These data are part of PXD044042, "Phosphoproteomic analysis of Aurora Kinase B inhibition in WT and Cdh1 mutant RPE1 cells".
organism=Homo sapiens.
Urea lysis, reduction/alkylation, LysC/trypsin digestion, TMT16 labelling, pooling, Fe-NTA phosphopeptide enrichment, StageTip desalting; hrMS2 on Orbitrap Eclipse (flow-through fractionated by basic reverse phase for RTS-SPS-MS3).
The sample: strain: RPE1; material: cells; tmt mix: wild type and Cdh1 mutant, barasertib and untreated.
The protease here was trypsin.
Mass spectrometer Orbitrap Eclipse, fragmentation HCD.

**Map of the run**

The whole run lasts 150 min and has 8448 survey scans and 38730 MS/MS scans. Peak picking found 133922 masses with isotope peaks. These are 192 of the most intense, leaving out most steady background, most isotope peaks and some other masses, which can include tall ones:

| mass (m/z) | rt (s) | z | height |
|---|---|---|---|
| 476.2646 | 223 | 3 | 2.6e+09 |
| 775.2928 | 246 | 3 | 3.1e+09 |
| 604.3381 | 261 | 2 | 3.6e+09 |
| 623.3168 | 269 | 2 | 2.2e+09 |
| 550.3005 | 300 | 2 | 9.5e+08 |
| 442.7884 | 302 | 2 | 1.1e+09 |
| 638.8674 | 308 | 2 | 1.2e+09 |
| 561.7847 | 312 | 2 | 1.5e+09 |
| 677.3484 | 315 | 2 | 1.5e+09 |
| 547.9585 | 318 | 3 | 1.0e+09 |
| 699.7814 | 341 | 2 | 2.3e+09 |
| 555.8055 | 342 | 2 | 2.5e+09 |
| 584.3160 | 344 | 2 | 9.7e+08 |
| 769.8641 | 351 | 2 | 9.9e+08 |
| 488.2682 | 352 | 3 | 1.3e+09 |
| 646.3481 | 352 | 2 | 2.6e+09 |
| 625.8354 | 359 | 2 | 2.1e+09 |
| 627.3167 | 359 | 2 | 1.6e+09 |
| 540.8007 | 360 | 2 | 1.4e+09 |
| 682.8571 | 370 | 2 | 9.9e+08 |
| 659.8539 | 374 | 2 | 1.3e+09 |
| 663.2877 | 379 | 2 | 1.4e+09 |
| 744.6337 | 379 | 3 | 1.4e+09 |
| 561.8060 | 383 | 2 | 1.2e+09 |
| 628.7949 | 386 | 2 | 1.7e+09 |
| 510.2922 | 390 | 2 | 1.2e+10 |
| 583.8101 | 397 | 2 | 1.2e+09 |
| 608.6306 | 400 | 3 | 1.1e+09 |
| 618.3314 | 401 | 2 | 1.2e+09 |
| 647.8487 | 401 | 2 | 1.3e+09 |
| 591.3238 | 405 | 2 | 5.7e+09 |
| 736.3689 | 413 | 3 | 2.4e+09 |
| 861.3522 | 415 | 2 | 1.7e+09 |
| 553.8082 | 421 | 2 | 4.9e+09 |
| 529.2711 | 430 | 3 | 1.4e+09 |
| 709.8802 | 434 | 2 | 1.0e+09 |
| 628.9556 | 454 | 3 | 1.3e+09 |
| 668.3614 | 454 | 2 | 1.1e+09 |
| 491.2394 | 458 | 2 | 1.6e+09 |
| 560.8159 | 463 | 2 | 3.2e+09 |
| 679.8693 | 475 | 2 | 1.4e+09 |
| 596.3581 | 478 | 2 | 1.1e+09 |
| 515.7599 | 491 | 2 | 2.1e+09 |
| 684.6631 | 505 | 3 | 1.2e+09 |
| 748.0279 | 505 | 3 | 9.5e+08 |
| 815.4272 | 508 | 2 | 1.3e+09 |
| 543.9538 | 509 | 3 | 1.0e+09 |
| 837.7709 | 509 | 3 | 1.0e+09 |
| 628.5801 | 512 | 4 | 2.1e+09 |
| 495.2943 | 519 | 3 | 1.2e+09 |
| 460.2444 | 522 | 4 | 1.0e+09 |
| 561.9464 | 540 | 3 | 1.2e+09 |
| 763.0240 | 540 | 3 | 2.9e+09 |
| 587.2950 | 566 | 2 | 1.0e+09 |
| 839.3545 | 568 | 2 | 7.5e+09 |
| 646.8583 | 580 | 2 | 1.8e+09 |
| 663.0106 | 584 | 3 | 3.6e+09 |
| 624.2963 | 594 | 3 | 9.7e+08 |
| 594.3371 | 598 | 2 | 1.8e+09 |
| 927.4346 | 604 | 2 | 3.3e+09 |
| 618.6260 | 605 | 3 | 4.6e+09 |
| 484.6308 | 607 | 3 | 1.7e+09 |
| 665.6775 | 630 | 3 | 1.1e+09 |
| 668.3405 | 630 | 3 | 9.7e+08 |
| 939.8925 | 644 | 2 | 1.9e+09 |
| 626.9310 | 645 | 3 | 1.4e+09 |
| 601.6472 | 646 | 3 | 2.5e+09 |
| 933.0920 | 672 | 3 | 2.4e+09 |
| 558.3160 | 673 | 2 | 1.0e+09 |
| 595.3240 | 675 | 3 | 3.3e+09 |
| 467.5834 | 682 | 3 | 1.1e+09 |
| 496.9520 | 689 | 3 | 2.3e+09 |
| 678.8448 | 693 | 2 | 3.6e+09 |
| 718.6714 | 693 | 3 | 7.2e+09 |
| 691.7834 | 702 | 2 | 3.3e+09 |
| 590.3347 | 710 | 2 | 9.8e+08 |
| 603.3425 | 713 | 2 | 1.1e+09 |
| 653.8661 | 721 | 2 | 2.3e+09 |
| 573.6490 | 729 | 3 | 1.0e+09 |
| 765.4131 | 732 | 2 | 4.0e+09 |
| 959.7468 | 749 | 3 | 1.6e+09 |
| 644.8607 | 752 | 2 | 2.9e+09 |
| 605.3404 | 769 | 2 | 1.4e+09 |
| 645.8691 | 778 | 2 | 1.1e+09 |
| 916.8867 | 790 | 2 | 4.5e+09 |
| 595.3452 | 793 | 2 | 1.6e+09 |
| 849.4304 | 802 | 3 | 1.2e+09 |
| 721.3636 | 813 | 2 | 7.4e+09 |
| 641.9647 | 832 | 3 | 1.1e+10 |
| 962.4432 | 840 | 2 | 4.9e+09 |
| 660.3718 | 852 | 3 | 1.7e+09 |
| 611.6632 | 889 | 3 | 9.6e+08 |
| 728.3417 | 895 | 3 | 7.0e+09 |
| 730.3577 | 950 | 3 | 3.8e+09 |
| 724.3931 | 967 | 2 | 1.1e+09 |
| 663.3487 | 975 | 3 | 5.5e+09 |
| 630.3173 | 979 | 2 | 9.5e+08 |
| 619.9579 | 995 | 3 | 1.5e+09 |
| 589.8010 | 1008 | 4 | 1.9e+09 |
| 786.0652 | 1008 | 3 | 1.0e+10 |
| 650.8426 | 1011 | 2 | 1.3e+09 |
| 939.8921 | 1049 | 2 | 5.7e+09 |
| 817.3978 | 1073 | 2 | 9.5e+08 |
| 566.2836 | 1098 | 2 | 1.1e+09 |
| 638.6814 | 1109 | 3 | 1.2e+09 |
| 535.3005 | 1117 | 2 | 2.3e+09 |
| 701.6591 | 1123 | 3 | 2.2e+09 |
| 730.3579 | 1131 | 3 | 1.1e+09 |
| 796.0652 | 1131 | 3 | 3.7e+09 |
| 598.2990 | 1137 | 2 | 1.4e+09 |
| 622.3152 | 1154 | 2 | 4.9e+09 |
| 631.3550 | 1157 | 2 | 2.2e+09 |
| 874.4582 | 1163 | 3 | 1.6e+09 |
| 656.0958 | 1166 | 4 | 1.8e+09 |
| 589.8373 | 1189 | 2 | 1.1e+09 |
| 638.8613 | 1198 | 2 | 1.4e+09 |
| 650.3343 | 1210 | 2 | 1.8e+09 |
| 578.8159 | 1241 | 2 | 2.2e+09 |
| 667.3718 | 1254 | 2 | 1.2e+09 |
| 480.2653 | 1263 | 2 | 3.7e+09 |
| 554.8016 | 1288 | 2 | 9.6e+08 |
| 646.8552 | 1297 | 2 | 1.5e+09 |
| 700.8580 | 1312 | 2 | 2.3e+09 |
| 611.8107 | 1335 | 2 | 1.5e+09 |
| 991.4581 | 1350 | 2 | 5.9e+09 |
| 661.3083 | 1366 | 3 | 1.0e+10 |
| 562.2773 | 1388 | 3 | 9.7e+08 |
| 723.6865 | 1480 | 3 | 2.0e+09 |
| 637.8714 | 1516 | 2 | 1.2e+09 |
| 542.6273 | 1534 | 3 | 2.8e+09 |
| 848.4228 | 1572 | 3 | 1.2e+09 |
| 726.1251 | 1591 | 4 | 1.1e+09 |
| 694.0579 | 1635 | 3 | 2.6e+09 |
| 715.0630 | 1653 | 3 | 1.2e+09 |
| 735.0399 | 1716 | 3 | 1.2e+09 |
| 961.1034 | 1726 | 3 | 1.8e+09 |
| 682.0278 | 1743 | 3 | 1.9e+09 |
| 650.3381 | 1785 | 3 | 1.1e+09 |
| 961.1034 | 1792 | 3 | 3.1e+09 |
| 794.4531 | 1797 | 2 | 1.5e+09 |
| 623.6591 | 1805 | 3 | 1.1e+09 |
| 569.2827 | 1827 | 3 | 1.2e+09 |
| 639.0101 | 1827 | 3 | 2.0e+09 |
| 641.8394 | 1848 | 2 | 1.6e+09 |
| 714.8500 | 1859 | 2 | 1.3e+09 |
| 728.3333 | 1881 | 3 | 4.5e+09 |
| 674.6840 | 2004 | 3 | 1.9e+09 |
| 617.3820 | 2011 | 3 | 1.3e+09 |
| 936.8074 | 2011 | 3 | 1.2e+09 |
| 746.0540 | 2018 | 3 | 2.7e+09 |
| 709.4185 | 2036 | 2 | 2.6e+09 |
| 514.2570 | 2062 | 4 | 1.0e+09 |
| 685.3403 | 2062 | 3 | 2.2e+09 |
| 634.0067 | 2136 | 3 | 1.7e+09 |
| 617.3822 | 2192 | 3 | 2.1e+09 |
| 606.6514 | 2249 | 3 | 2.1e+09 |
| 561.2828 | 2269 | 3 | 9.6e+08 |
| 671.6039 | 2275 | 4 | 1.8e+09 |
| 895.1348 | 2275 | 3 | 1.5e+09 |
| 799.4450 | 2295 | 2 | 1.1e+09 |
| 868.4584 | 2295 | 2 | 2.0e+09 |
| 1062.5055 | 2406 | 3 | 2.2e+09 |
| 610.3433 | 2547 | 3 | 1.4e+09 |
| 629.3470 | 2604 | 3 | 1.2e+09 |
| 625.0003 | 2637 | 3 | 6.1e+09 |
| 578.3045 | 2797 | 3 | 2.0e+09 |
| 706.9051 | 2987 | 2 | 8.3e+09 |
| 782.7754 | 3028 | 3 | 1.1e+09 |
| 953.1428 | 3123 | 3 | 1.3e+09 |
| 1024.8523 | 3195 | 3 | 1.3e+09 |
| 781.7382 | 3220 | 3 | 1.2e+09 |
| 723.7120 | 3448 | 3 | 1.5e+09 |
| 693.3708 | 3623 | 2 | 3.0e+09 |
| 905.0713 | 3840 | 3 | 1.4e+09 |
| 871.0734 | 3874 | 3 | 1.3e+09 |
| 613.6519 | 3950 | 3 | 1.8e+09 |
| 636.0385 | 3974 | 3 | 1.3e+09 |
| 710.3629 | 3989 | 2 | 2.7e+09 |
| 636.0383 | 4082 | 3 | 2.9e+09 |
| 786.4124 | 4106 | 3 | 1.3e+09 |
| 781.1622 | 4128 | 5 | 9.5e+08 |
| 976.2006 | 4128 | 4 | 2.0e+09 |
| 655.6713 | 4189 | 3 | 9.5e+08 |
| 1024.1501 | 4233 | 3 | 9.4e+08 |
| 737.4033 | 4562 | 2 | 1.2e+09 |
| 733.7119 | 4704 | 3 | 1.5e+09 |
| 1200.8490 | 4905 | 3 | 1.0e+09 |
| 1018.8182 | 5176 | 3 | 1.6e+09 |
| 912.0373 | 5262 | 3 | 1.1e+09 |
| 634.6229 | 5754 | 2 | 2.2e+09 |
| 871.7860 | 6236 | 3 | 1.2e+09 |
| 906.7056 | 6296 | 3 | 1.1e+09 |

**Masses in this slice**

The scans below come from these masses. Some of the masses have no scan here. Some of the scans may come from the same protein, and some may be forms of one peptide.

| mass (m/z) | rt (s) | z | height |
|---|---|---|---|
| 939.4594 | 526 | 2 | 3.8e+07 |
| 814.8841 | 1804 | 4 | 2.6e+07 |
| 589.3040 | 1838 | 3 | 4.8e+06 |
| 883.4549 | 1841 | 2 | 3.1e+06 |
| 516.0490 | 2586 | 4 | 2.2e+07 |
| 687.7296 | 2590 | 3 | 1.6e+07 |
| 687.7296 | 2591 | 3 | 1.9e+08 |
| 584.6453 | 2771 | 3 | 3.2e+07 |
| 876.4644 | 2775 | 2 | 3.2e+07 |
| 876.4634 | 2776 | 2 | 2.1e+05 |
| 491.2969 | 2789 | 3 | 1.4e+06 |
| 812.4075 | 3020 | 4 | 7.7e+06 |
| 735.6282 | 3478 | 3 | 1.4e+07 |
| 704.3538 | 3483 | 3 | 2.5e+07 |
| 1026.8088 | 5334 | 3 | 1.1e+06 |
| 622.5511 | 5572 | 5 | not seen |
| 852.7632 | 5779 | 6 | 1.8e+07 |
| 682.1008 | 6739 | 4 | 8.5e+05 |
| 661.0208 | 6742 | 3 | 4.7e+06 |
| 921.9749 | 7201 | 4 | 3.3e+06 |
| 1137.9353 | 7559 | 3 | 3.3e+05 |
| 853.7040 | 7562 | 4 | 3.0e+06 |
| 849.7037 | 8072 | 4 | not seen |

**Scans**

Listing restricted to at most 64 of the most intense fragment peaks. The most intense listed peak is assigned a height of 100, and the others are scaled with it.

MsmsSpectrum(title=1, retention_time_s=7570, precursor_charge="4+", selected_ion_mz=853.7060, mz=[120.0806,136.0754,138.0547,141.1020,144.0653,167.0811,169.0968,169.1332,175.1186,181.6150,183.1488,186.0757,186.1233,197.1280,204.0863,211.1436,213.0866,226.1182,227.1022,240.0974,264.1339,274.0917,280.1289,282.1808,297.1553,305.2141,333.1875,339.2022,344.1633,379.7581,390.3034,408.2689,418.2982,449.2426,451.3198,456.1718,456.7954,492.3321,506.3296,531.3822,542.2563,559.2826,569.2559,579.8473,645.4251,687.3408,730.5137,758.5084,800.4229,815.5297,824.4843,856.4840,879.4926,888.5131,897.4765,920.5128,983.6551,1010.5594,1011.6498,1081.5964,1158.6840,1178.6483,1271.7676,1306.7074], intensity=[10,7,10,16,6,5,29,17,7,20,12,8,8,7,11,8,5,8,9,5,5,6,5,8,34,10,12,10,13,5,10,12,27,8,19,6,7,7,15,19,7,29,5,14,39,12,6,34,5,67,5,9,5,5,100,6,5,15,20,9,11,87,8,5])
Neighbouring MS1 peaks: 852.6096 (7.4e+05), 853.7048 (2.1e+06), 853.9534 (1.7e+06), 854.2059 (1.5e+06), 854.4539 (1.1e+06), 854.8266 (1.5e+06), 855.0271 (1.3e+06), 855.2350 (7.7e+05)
Call: (tmtpro)-IINLGPVM(ox)LIS(ph)EEQPAQPALPIQPEGTR [firm, 99%]
Marked peaks:
y8: 897.4765
y11: 1178.6483
b5: 815.5297
b3: 645.4251
internal QPA: 297.1553
b4: 758.5084
internal PA: 169.0968
y5: 559.2826
b1: 418.2982
b7: 1011.6498
b2: 531.3822
internal PV-CO: 169.1332
internal PA-CO: 141.1020
y9: 1010.5594
internal PVM(ox): 344.1633
y3: 333.1875
y6: 687.3408
internal LP-CO: 183.1488
b8: 1158.6840
internal PIQ: 339.2022
tag ion: 305.2141
a1: 390.3034
y10: 1081.5964
internal PE: 227.1022
b9: 1271.7676
internal QP: 226.1182
internal PAL: 282.1808
internal LP: 211.1436
y8(2+): 449.2426
y5-NH3: 542.2563
y1: 175.1186
internal PV: 197.1280
a4: 730.5137
a7: 983.6551
y7: 800.4229
y12: 1306.7074

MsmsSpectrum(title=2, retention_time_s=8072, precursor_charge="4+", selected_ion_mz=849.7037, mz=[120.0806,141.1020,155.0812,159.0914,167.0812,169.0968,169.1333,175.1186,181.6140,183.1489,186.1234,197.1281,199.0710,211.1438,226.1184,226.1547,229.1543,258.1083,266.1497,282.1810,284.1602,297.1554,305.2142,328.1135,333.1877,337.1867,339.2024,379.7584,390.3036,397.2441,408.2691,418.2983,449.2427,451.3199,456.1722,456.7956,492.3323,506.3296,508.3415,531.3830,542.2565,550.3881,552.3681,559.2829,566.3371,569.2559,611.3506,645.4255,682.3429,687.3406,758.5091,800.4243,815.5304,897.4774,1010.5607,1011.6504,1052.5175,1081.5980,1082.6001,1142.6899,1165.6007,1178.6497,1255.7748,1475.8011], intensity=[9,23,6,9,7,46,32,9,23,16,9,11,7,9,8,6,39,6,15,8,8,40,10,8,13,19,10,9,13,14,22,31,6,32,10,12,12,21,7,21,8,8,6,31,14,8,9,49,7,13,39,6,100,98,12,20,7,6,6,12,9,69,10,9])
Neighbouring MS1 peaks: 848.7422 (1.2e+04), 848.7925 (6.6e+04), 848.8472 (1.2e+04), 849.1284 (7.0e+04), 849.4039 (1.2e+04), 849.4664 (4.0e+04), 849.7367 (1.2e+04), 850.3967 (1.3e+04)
Against scan 1, this peptide measures about 16.01 Da lighter. Shared peaks include scan 1's y5, y6, y7, y8, y8(2+), y9, y10 and y11. Moved by the same mass: that scan's b8 to 1142.6899, b9 to 1255.7748.
Call: (tmtpro)-IINLGPVMLIS(ph)EEQPAQPALPIQPEGTR [firm, 99%]
Marked peaks:
b5: 815.5304
y8: 897.4774
y11: 1178.6497
b3: 645.4255
internal PA: 169.0968
internal QPA: 297.1554
b4: 758.5091
internal PV-CO: 169.1333
b1: 418.2983
y5: 559.2829
internal PA-CO: 141.1020
b2: 531.3830
b7: 1011.6504
internal LP-CO: 183.1489
y6: 687.3406
a1: 390.3036
y3: 333.1877
b8: 1142.6899
y9: 1010.5607
internal PV: 197.1281
internal PIQ: 339.2024
tag ion: 305.2142
b9: 1255.7748
internal LP: 211.1438
y1: 175.1186
internal PAL: 282.1810
y5-NH3: 542.2565
internal QP: 226.1184
y10 iso1: 1082.6001
internal GP: 155.0812
internal EQ: 258.1083
y8(2+): 449.2427
y7: 800.4243
y10: 1081.5980

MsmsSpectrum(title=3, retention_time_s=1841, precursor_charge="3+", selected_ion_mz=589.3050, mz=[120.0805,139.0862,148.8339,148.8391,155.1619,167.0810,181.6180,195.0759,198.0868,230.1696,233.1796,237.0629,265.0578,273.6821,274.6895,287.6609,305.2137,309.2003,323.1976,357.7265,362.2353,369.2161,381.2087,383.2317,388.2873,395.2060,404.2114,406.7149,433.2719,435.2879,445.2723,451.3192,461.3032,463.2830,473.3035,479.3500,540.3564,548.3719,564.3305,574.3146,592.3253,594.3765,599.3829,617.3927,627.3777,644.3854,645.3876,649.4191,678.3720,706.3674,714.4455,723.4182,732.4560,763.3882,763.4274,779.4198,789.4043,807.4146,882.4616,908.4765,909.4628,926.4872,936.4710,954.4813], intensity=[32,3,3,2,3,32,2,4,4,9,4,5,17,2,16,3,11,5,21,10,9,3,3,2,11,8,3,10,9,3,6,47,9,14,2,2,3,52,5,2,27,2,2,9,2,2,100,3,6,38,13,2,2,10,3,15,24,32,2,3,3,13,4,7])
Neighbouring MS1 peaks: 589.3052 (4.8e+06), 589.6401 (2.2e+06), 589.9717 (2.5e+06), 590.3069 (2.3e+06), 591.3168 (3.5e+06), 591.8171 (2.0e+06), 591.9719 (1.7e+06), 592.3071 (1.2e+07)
Call: (tmtpro)-GTENTFPS(ph)PK(tmtpro) [firm, 99%]
Marked peaks:
y2: 548.3719
y1: 451.3192
b4: 706.3674
imm F: 120.0805
b5: 807.4146
b3: 592.3253
b5-H2O: 789.4043
internal PS(ph): 265.0578
y2(2+): 274.6895
a5: 779.4198
b2: 463.2830
y4-H3PO4: 714.4455
a6: 926.4872
tag ion: 305.2137
y4(2+): 406.7149
y4-H3PO4(2+): 357.7265
y3-H3PO4: 617.3927
b1: 362.2353
b6: 954.4813
a4: 678.3720
b2-H2O: 445.2723
a3: 564.3305
internal PS(ph)-CO: 237.0629
y3-H3PO4(2+): 309.2003
b6-H2O: 936.4710
a2: 435.2879
b3-H2O: 574.3146

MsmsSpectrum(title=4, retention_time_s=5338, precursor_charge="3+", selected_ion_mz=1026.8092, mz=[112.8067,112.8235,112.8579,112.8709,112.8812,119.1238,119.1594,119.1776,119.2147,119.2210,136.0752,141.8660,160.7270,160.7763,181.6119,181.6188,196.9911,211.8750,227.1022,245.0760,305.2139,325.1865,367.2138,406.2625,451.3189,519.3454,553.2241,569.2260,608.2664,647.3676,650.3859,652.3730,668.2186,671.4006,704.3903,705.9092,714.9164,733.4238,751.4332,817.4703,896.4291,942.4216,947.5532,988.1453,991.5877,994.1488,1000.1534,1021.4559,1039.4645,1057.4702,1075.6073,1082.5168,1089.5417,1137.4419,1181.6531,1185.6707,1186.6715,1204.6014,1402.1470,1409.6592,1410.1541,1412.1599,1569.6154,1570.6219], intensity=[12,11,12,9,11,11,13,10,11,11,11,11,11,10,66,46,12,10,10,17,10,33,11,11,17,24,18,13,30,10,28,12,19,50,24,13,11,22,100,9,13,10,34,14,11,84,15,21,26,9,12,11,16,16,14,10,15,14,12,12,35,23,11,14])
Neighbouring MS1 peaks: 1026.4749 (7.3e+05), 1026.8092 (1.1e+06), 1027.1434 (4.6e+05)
Call: not identified

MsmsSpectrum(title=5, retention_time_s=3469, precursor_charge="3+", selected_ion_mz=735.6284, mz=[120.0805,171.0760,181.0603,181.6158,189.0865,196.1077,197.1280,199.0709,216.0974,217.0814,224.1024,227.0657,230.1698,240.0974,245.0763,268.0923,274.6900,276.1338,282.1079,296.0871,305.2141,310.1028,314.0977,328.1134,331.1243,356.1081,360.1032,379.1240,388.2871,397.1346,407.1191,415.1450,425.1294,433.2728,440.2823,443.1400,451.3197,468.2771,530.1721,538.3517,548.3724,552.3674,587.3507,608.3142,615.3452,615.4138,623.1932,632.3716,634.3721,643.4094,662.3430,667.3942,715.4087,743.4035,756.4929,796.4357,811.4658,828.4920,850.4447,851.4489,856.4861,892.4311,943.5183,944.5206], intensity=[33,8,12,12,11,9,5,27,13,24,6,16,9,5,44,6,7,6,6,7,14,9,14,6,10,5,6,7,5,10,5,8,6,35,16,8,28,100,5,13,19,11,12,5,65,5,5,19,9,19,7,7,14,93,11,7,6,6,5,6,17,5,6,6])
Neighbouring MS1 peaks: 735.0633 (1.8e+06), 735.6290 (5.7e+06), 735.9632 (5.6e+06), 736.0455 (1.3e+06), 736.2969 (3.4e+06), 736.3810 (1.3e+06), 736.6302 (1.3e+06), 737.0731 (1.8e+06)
Call: (tmtpro)-YFQISQDEDES(ph)ESED [tentative, 45%]; else (tmtpro)-YFQISQDEDESES(ph)ED [tentative, 40%]
Too few site-determining ions to place the modification firmly.
Marked peaks, assuming the first:
b1: 468.2771
b3: 743.4035
b2: 615.3452
y2-H2O: 245.0763
imm F: 120.0805
internal ES-H2O: 199.0709
internal ES: 217.0814
b4: 856.4861
a1: 440.2823
a3: 715.4087
tag ion: 305.2141
internal SQ: 216.0974
a2: 587.3507
internal ES-CO: 189.0865
internal SQD: 331.1243
b5 iso1: 944.5206
internal FQ: 276.1338
a4: 828.4920
internal DED: 360.1032
b5: 943.5183

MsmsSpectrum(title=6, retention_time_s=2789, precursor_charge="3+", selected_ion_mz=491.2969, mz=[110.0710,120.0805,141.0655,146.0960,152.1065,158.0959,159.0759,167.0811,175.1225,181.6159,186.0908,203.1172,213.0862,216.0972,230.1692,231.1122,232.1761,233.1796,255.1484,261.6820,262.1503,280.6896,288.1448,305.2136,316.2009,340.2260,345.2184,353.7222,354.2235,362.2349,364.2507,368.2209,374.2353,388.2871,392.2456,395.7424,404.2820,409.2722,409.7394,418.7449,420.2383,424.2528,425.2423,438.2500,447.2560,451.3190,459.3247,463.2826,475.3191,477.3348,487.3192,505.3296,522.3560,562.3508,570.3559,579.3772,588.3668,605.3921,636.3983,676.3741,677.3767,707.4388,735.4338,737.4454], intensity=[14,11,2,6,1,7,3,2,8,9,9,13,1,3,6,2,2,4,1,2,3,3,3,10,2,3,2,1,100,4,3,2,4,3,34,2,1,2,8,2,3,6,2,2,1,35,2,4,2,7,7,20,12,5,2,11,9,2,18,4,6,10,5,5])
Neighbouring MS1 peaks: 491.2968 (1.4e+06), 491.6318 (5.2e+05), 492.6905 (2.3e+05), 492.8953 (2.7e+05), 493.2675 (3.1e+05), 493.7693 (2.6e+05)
Call: (tmtpro)-SLT(-h2o)FTGGAK(tmtpro) [good, 90%]
Marked peaks:
y1: 451.3190
b1: 392.2456
b2: 505.3296
y4: 636.3983
y2: 522.3560
y3: 579.3772
imm F: 120.0805
tag ion: 305.2136
a4: 707.4388
b3: 588.3668
a2: 477.3348
b2-H2O: 487.3192
y3-NH3: 562.3508
y5: 737.4454
b4: 735.4338
internal TGG: 216.0972
a1: 364.2507
b3-H2O: 570.3559
y2(2+): 261.6820

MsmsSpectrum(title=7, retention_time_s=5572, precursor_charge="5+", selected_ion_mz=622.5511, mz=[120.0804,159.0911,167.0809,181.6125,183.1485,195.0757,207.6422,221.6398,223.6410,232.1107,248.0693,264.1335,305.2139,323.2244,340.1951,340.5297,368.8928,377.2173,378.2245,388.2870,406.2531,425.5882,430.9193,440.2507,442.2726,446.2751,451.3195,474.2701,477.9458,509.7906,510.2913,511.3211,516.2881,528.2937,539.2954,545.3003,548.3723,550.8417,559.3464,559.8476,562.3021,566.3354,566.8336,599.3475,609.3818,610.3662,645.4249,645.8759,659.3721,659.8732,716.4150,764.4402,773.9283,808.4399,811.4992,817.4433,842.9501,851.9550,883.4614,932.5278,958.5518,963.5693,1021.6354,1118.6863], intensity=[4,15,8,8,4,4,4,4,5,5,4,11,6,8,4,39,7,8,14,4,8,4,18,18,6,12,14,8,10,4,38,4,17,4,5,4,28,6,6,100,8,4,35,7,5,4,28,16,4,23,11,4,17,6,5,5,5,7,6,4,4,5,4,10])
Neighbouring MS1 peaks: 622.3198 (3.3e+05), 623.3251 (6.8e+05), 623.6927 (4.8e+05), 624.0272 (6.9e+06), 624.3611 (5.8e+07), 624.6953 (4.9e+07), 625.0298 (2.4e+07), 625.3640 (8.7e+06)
Call: unidentified

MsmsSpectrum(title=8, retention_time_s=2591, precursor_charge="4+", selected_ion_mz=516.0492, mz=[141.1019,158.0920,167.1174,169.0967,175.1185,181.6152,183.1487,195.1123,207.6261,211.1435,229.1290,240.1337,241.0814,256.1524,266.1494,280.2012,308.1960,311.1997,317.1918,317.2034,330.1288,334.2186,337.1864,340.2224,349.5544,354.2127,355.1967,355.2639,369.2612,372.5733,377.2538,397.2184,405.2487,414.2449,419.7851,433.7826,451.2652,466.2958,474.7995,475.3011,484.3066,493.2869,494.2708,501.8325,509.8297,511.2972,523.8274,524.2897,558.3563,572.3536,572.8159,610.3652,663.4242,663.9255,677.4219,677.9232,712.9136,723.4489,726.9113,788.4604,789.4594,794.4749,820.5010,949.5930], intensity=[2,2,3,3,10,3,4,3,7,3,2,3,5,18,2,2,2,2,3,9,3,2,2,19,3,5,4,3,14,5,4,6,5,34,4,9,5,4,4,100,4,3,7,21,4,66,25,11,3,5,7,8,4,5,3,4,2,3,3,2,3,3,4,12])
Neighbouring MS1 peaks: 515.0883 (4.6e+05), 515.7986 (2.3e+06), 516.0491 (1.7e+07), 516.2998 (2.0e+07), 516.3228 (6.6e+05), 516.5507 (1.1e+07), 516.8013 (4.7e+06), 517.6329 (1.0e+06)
Call: (tmtpro)-K(tmtpro)ET(ph)PPPLVPPAAR [firm, 99%]
Marked peaks:
b3-H3PO4(2+): 475.3011
y5: 511.2972
y4: 414.2449
b4-H3PO4(2+): 523.8274
y5(2+): 256.1524
b1(2+): 369.2612
b3-H3PO4: 949.5930
b3(2+): 524.2897
y1: 175.1185
b2(2+): 433.7826
y6: 610.3652
b4(2+): 572.8159
y4(2+): 207.6261
y5-NH3: 494.2708
y4-NH3: 397.2184
b5-H3PO4(2+): 572.3536
internal PPPL: 405.2487
b7-H3PO4(2+) iso1: 677.9232
y8: 820.5010
internal PL-CO: 183.1487
internal PAA: 240.1337
y7: 723.4489
b7-H3PO4(2+): 677.4219
internal PA: 169.0967
y3: 317.1918
internal PP: 195.1123
internal PP-CO: 167.1174
internal PL: 211.1435
internal PPA: 266.1494
internal PA-CO: 141.1019
internal PPL: 308.1960
internal PPAA: 337.1864
y2-NH3: 229.1290
y1-NH3: 158.0920

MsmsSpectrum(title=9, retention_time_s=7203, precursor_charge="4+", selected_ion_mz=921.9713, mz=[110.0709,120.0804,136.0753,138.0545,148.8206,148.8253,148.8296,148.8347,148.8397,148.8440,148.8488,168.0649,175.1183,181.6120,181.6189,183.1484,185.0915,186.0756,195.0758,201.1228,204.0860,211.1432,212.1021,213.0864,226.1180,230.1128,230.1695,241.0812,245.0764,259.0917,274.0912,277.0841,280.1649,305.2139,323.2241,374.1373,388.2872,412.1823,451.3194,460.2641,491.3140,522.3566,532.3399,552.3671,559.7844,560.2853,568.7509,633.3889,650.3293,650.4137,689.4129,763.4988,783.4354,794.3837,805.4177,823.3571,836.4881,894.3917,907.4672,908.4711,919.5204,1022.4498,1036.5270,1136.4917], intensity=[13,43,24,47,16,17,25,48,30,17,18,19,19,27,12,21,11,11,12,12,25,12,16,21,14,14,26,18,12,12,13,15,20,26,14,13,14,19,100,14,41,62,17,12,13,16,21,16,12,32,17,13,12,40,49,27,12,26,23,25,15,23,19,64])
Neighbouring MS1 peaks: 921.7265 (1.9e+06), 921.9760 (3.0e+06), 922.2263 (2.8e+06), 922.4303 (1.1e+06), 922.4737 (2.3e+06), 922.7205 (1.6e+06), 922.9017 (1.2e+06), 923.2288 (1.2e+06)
Call: (tmtpro)-C(cam)DQDAQNPLSAGLQGAC(cam)LM(ox)ETVELLQAK(tmtpro) [good, 90%]
Marked peaks:
y1: 451.3194
b7: 1136.4917
y2: 522.3566
y3: 650.4137
b4: 823.3571
b5: 894.3917
tag ion: 305.2139
b6: 1022.4498
y3-NH3: 633.3889
y4: 763.4988

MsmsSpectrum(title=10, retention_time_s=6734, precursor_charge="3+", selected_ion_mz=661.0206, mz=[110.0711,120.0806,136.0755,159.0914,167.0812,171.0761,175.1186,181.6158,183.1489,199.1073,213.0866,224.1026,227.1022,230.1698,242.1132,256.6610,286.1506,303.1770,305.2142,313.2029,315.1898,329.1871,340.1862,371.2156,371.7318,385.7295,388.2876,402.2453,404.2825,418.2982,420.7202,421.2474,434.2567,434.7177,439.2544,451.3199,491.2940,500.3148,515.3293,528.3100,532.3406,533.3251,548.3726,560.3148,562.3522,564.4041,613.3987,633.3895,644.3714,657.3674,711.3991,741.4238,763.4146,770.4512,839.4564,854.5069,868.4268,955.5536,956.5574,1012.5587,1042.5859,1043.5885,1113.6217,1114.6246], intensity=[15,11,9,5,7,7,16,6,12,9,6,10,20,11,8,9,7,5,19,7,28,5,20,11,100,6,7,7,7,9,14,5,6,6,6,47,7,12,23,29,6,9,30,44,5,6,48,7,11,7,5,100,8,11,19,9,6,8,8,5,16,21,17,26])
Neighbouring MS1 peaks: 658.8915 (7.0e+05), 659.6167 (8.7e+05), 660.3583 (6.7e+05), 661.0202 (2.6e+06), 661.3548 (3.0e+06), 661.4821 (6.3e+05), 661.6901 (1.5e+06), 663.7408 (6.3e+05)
Call: (tmtpro)-WS(ph)PIASTLPELVQR [firm, 99%]
Marked peaks:
y6: 741.4238
b2-H3PO4: 560.3148
y4: 515.3293
y9 iso1: 1043.5885
internal LPE: 340.1862
tag ion: 305.2142
y10: 1113.6217
y9: 1042.5859
y1: 175.1186
y6(2+): 371.2156
b4-H3PO4: 770.4512
y5: 644.3714
y7: 854.5069
y8 iso1: 956.5574
y8: 955.5536
b3-H3PO4: 657.3674
y2-NH3: 286.1506
b1: 491.2940
y3: 402.2453
b4: 868.4268
internal PELV: 439.2544
y2: 303.1770
imm W: 159.0914

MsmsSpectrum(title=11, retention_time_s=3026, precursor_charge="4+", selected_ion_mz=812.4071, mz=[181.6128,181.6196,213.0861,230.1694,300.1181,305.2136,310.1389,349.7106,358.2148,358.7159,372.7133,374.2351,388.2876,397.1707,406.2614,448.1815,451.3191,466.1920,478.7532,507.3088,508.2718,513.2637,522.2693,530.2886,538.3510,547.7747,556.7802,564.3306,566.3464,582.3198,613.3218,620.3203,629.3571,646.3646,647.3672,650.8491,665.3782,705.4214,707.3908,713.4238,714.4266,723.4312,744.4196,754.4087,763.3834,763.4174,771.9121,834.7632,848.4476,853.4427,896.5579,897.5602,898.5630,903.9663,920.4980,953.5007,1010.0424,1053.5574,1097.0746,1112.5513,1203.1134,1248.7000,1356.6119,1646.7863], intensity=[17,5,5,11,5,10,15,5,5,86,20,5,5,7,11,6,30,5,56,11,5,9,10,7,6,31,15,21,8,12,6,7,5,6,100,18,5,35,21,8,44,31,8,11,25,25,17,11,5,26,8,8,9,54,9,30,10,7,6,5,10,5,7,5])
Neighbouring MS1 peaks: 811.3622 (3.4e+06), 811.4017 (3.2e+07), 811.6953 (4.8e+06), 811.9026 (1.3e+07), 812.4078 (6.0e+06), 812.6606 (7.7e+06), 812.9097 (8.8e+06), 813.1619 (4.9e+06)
Call: (tmtpro)-TTGT(ph)PPDSSLVTYELHSRPEQDK(tmtpro) [firm, 98%]
Marked peaks:
b4-H3PO4: 647.3672
y12(2+): 903.9663
y13(2+): 953.5007
y1: 451.3191
y11(2+): 853.4427
b3: 564.3306
y9(2+): 707.3908
y8(2+): 650.8491
y10(2+): 771.9121
internal PPD: 310.1389
y7(2+): 582.3198
b2: 507.3088
y19(3+): 834.7632
b1: 406.2614
tag ion: 305.2136
y14(2+): 1010.0424
y18(2+): 1203.1134
y5: 920.4980
b5-H3PO4: 744.4196
y2: 566.3464
y15(2+): 1053.5574
internal PPDS: 397.1707
y6-NH3(2+): 530.2886
y16(2+): 1097.0746
internal PD: 213.0861
internal PDS: 300.1181

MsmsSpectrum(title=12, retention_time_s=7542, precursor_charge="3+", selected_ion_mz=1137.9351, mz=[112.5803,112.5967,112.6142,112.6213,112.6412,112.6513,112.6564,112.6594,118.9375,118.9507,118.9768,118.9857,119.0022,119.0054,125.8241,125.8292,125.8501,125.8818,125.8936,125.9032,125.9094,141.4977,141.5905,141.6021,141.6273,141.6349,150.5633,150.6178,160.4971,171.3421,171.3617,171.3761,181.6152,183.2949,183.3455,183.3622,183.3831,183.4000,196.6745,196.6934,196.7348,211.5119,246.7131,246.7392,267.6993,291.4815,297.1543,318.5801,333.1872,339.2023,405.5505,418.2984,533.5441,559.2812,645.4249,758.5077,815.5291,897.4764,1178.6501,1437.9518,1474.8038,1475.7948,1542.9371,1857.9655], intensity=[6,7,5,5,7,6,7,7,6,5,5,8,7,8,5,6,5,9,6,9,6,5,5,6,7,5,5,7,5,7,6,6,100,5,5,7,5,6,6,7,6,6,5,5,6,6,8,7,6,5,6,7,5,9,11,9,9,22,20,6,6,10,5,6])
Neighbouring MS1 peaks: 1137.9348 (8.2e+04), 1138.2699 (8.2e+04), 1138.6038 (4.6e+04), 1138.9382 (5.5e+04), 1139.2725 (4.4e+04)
The same neutral mass as scan 1, in a different charge state and at about the same time. Recurring here: scan 1's b1, b3, b4, b5, y3, y5, y8 and y11.
Call: (tmtpro)-IINLGPVM(ox)LIS(ph)EEQPAQPALPIQPEGTR [good, 90%]
Marked peaks:
y8: 897.4764
y11: 1178.6501
b3: 645.4249
y14 iso1: 1475.7948
b5: 815.5291
y5: 559.2812
b4: 758.5077
b1: 418.2984
y14: 1474.8038
y3: 333.1872

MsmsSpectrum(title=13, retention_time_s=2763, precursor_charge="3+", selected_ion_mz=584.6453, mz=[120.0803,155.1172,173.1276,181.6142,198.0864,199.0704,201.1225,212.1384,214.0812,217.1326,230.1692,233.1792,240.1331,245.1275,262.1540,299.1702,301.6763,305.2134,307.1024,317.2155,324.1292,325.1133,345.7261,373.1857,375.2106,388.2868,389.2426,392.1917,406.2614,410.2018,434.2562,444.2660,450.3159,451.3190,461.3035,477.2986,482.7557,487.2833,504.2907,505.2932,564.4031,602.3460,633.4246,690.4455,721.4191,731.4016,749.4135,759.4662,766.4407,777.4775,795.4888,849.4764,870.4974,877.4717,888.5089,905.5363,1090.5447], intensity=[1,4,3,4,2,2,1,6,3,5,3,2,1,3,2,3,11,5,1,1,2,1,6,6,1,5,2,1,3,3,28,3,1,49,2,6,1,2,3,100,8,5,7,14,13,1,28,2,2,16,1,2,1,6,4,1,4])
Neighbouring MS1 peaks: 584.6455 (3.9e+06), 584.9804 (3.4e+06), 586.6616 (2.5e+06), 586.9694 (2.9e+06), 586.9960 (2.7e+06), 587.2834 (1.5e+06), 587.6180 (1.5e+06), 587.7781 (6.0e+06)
Call: (tmtpro)-EAPFQSGS(ph)LK(tmtpro) [firm, 99%]
Marked peaks:
b2: 505.2932
y1: 451.3190
b4: 749.4135
b1: 434.2562
y5-H3PO4: 777.4775
y4-H3PO4: 690.4455
a4: 721.4191
y2: 564.4031
y3-H3PO4: 633.4246
y4-H3PO4(2+): 345.7261
a2: 477.2986
b5: 877.4717
internal PFQ: 373.1857
b3: 602.3460
internal PF-CO: 217.1326
tag ion: 305.2134
b8-H3PO4: 1090.5447
a1: 406.2614
internal PF: 245.1275
b2-H2O: 487.2833
y5-H3PO4(2+): 389.2426
a5: 849.4764
imm F: 120.0803
y3-H3PO4(2+): 317.2155
y3: 731.4016
y6-H3PO4: 905.5363

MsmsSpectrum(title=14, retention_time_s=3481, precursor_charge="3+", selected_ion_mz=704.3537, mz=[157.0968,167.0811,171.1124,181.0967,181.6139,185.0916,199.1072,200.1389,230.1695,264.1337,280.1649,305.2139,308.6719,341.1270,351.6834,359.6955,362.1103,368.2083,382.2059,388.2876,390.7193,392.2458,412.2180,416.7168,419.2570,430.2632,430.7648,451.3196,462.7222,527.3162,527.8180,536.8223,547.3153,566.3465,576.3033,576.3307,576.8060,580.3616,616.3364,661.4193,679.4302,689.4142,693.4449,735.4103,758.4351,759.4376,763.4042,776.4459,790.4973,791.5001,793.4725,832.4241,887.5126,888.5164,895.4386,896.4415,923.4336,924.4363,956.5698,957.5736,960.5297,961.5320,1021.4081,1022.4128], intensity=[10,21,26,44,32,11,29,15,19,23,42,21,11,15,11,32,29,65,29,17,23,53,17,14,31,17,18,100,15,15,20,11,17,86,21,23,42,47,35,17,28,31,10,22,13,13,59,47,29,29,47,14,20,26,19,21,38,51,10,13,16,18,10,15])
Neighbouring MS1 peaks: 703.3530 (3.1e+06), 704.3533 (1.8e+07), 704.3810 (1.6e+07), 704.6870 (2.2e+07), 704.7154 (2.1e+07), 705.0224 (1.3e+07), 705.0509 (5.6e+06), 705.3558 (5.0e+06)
Call: (tmtpro)-NQS(ph)FC(cam)PTVNLDK(tmtpro) [firm, 99%]
Marked peaks:
y1: 451.3196
y2: 566.3465
b4-H3PO4: 763.4042
y4: 793.4725
y4-NH3: 776.4459
b5-H3PO4: 923.4336
b3-H3PO4: 616.3364
b1: 419.2570
y3: 679.4302
tag ion: 305.2139
y3-H2O: 661.4193
b2: 547.3153
internal PTVN: 412.2180
y7-H2O(2+): 536.8223
b5: 1021.4081

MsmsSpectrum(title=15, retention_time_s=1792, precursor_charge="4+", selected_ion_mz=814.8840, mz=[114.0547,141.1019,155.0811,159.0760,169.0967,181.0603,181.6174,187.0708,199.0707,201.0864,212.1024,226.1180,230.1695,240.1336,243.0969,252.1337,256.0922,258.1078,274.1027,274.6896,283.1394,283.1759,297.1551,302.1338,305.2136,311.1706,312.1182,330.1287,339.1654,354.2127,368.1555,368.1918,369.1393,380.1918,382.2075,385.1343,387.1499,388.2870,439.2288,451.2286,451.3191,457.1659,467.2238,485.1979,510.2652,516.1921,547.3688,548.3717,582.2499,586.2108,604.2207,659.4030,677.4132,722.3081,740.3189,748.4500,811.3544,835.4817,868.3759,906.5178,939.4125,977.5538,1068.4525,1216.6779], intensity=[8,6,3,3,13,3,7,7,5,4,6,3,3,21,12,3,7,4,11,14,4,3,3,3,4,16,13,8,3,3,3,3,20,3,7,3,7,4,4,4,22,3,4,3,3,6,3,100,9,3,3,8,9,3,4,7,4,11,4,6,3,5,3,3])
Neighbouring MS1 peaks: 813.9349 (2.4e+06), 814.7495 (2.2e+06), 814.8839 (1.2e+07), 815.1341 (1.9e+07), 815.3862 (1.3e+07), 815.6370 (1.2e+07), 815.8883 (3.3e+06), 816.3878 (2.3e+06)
Call: (ac)-AESGESGGPPGSQDSAAGAEGAGAPAAAASAEPK(tmtpro) [good, 90%]
Marked peaks:
y2: 548.3717
y1: 451.3191
internal APA: 240.1336
b4-H2O: 369.1393
internal APAA: 311.1706
y2(2+): 274.6896
internal AP: 169.0967
b3-H2O: 312.1182
b2: 243.0969
internal ESG: 274.1027
y5: 835.4817
y3: 677.4132
internal PPGSQD: 582.2499
y3-H2O: 659.4030
b3: 330.1287
b1: 114.0547
internal PAAAA: 382.2075
internal ESG-H2O: 256.0922
b4: 387.1499
y4: 748.4500
internal GE: 187.0708
b5: 516.1921
y6: 906.5178
internal AP-CO: 141.1019
internal GGP: 212.1024
y7: 977.5538
tag ion: 305.2136
internal AE: 201.0864
internal PPGSQ: 467.2238
internal GAE: 258.1078
internal PGSQD: 485.1979
internal GAP: 226.1180
internal SA: 159.0760
internal GPP: 252.1337
y10: 1216.6779
internal AGAP: 297.1551
internal PPGS: 339.1654
internal GP: 155.0811
a3: 302.1338

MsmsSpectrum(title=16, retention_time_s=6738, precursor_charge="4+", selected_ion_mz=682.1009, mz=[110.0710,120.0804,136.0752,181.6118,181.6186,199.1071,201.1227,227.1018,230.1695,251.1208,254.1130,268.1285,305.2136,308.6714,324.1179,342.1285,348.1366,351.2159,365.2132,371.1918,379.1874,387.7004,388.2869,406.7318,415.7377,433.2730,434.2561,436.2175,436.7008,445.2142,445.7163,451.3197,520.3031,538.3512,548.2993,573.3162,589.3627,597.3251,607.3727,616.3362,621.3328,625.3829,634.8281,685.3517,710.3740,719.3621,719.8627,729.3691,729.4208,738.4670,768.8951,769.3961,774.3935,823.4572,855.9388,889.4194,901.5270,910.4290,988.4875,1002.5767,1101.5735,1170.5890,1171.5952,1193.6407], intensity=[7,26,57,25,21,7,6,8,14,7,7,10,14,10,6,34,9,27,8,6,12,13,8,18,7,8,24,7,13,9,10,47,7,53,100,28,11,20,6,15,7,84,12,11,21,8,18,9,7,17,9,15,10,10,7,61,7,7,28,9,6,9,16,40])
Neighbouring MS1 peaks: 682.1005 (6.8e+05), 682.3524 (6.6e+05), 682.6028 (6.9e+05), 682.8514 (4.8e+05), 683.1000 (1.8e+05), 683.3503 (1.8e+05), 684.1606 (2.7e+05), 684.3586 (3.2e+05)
Call: (tmtpro)-ENPEDVLS(ph)PTSVATYLSSK(tmtpro) [tentative, 45%]; else (tmtpro)-ENPEDVLSPTS(ph)VATYLSSK(tmtpro) [speculative, 30%]; else (tmtpro)-ENPEDVLSPT(ph)SVATYLSSK(tmtpro) [speculative, 20%]
Too few site-determining ions to place the modification firmly.
Marked peaks, assuming the first:
b2: 548.2993
y3: 625.3829
b5: 889.4194
imm Y: 136.0752
y2: 538.3512
y1: 451.3197
internal PED: 342.1285
b6: 988.4875
b1: 434.2561
y4: 738.4670
tag ion: 305.2136
b4: 774.3935
b8-H3PO4: 1170.5890
y6: 1002.5767
internal PE: 227.1018
a2: 520.3031
y5: 901.5270
internal PT: 199.1071
b7: 1101.5735
y3-H2O: 607.3727
internal LS: 201.1227
internal PED-H2O: 324.1179

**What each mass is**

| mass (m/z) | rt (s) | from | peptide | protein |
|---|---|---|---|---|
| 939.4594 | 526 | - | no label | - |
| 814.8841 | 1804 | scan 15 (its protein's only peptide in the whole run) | (ac)-AESGESGGPPGSQDSAAGAEGAGAPAAAASAEPK(tmtpro) | UBQLN1 (rests on one peptide) |
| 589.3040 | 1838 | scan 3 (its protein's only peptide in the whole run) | (tmtpro)-GTENTFPS(ph)PK(tmtpro) | NDEL1 (rests on one peptide) |
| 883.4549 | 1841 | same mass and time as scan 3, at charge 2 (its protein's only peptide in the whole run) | (tmtpro)-GTENTFPS(ph)PK(tmtpro) | NDEL1 (rests on one peptide) |
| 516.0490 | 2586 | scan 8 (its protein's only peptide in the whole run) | (tmtpro)-K(tmtpro)ET(ph)PPPLVPPAAR | WDR77 (rests on one peptide) |
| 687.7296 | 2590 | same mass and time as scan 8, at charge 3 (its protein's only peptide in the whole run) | (tmtpro)-K(tmtpro)ET(ph)PPPLVPPAAR | WDR77 (rests on one peptide) |
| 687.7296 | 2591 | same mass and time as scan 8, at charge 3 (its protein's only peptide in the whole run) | (tmtpro)-K(tmtpro)ET(ph)PPPLVPPAAR | WDR77 (rests on one peptide) |
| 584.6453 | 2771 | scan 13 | (tmtpro)-EAPFQSGS(ph)LK(tmtpro) | RASSF8 |
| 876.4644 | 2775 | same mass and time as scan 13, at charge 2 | (tmtpro)-EAPFQSGS(ph)LK(tmtpro) | RASSF8 |
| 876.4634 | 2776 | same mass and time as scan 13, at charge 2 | (tmtpro)-EAPFQSGS(ph)LK(tmtpro) | RASSF8 |
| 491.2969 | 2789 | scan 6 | (tmtpro)-SLT(-h2o)FTGGAK(tmtpro) | RASSF8 |
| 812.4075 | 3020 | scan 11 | (tmtpro)-TTGT(ph)PPDSSLVTYELHSRPEQDK(tmtpro) | DCTN2 |
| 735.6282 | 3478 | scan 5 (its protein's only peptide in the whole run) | (tmtpro)-YFQISQDEDES(ph)ESED (site uncertain) | RPL22L1 (rests on one peptide) |
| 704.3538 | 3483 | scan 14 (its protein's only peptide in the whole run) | (tmtpro)-NQS(ph)FC(cam)PTVNLDK(tmtpro) | RPL27A (rests on one peptide) |
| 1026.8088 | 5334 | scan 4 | no label | - |
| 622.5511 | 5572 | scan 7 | no label | - |
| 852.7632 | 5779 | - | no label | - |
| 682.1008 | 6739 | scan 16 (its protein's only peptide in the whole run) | (tmtpro)-ENPEDVLS(ph)PTSVATYLSSK(tmtpro) (site uncertain) | CDK5RAP2 (rests on one peptide) |
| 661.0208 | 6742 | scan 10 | (tmtpro)-WS(ph)PIASTLPELVQR | DCTN2 |
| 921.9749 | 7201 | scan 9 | (tmtpro)-C(cam)DQDAQNPLSAGLQGAC(cam)LM(ox)ETVELLQAK(tmtpro) | DCTN2 |
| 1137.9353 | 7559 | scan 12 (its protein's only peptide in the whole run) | (tmtpro)-IINLGPVM(ox)LIS(ph)EEQPAQPALPIQPEGTR | PIP4P2 (rests on one peptide) |
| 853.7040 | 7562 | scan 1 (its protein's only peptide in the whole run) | (tmtpro)-IINLGPVM(ox)LIS(ph)EEQPAQPALPIQPEGTR | PIP4P2 (rests on one peptide) |
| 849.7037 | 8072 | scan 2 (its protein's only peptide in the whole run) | (tmtpro)-IINLGPVMLIS(ph)EEQPAQPALPIQPEGTR | PIP4P2 (rests on one peptide) |

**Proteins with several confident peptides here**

- Scans 6 and 13: 2 peptides of Ras association domain-containing protein 8 (RASSF8, Q8NHQ8). These scans cover residues 129-137 and 380-389 of its 419 residues.
- Scans 9, 10 and 11: 3 peptides of Dynactin subunit 2 (DCTN2, Q13561). These scans cover residues 195-217, 240-267 and 319-332 of its 401 residues.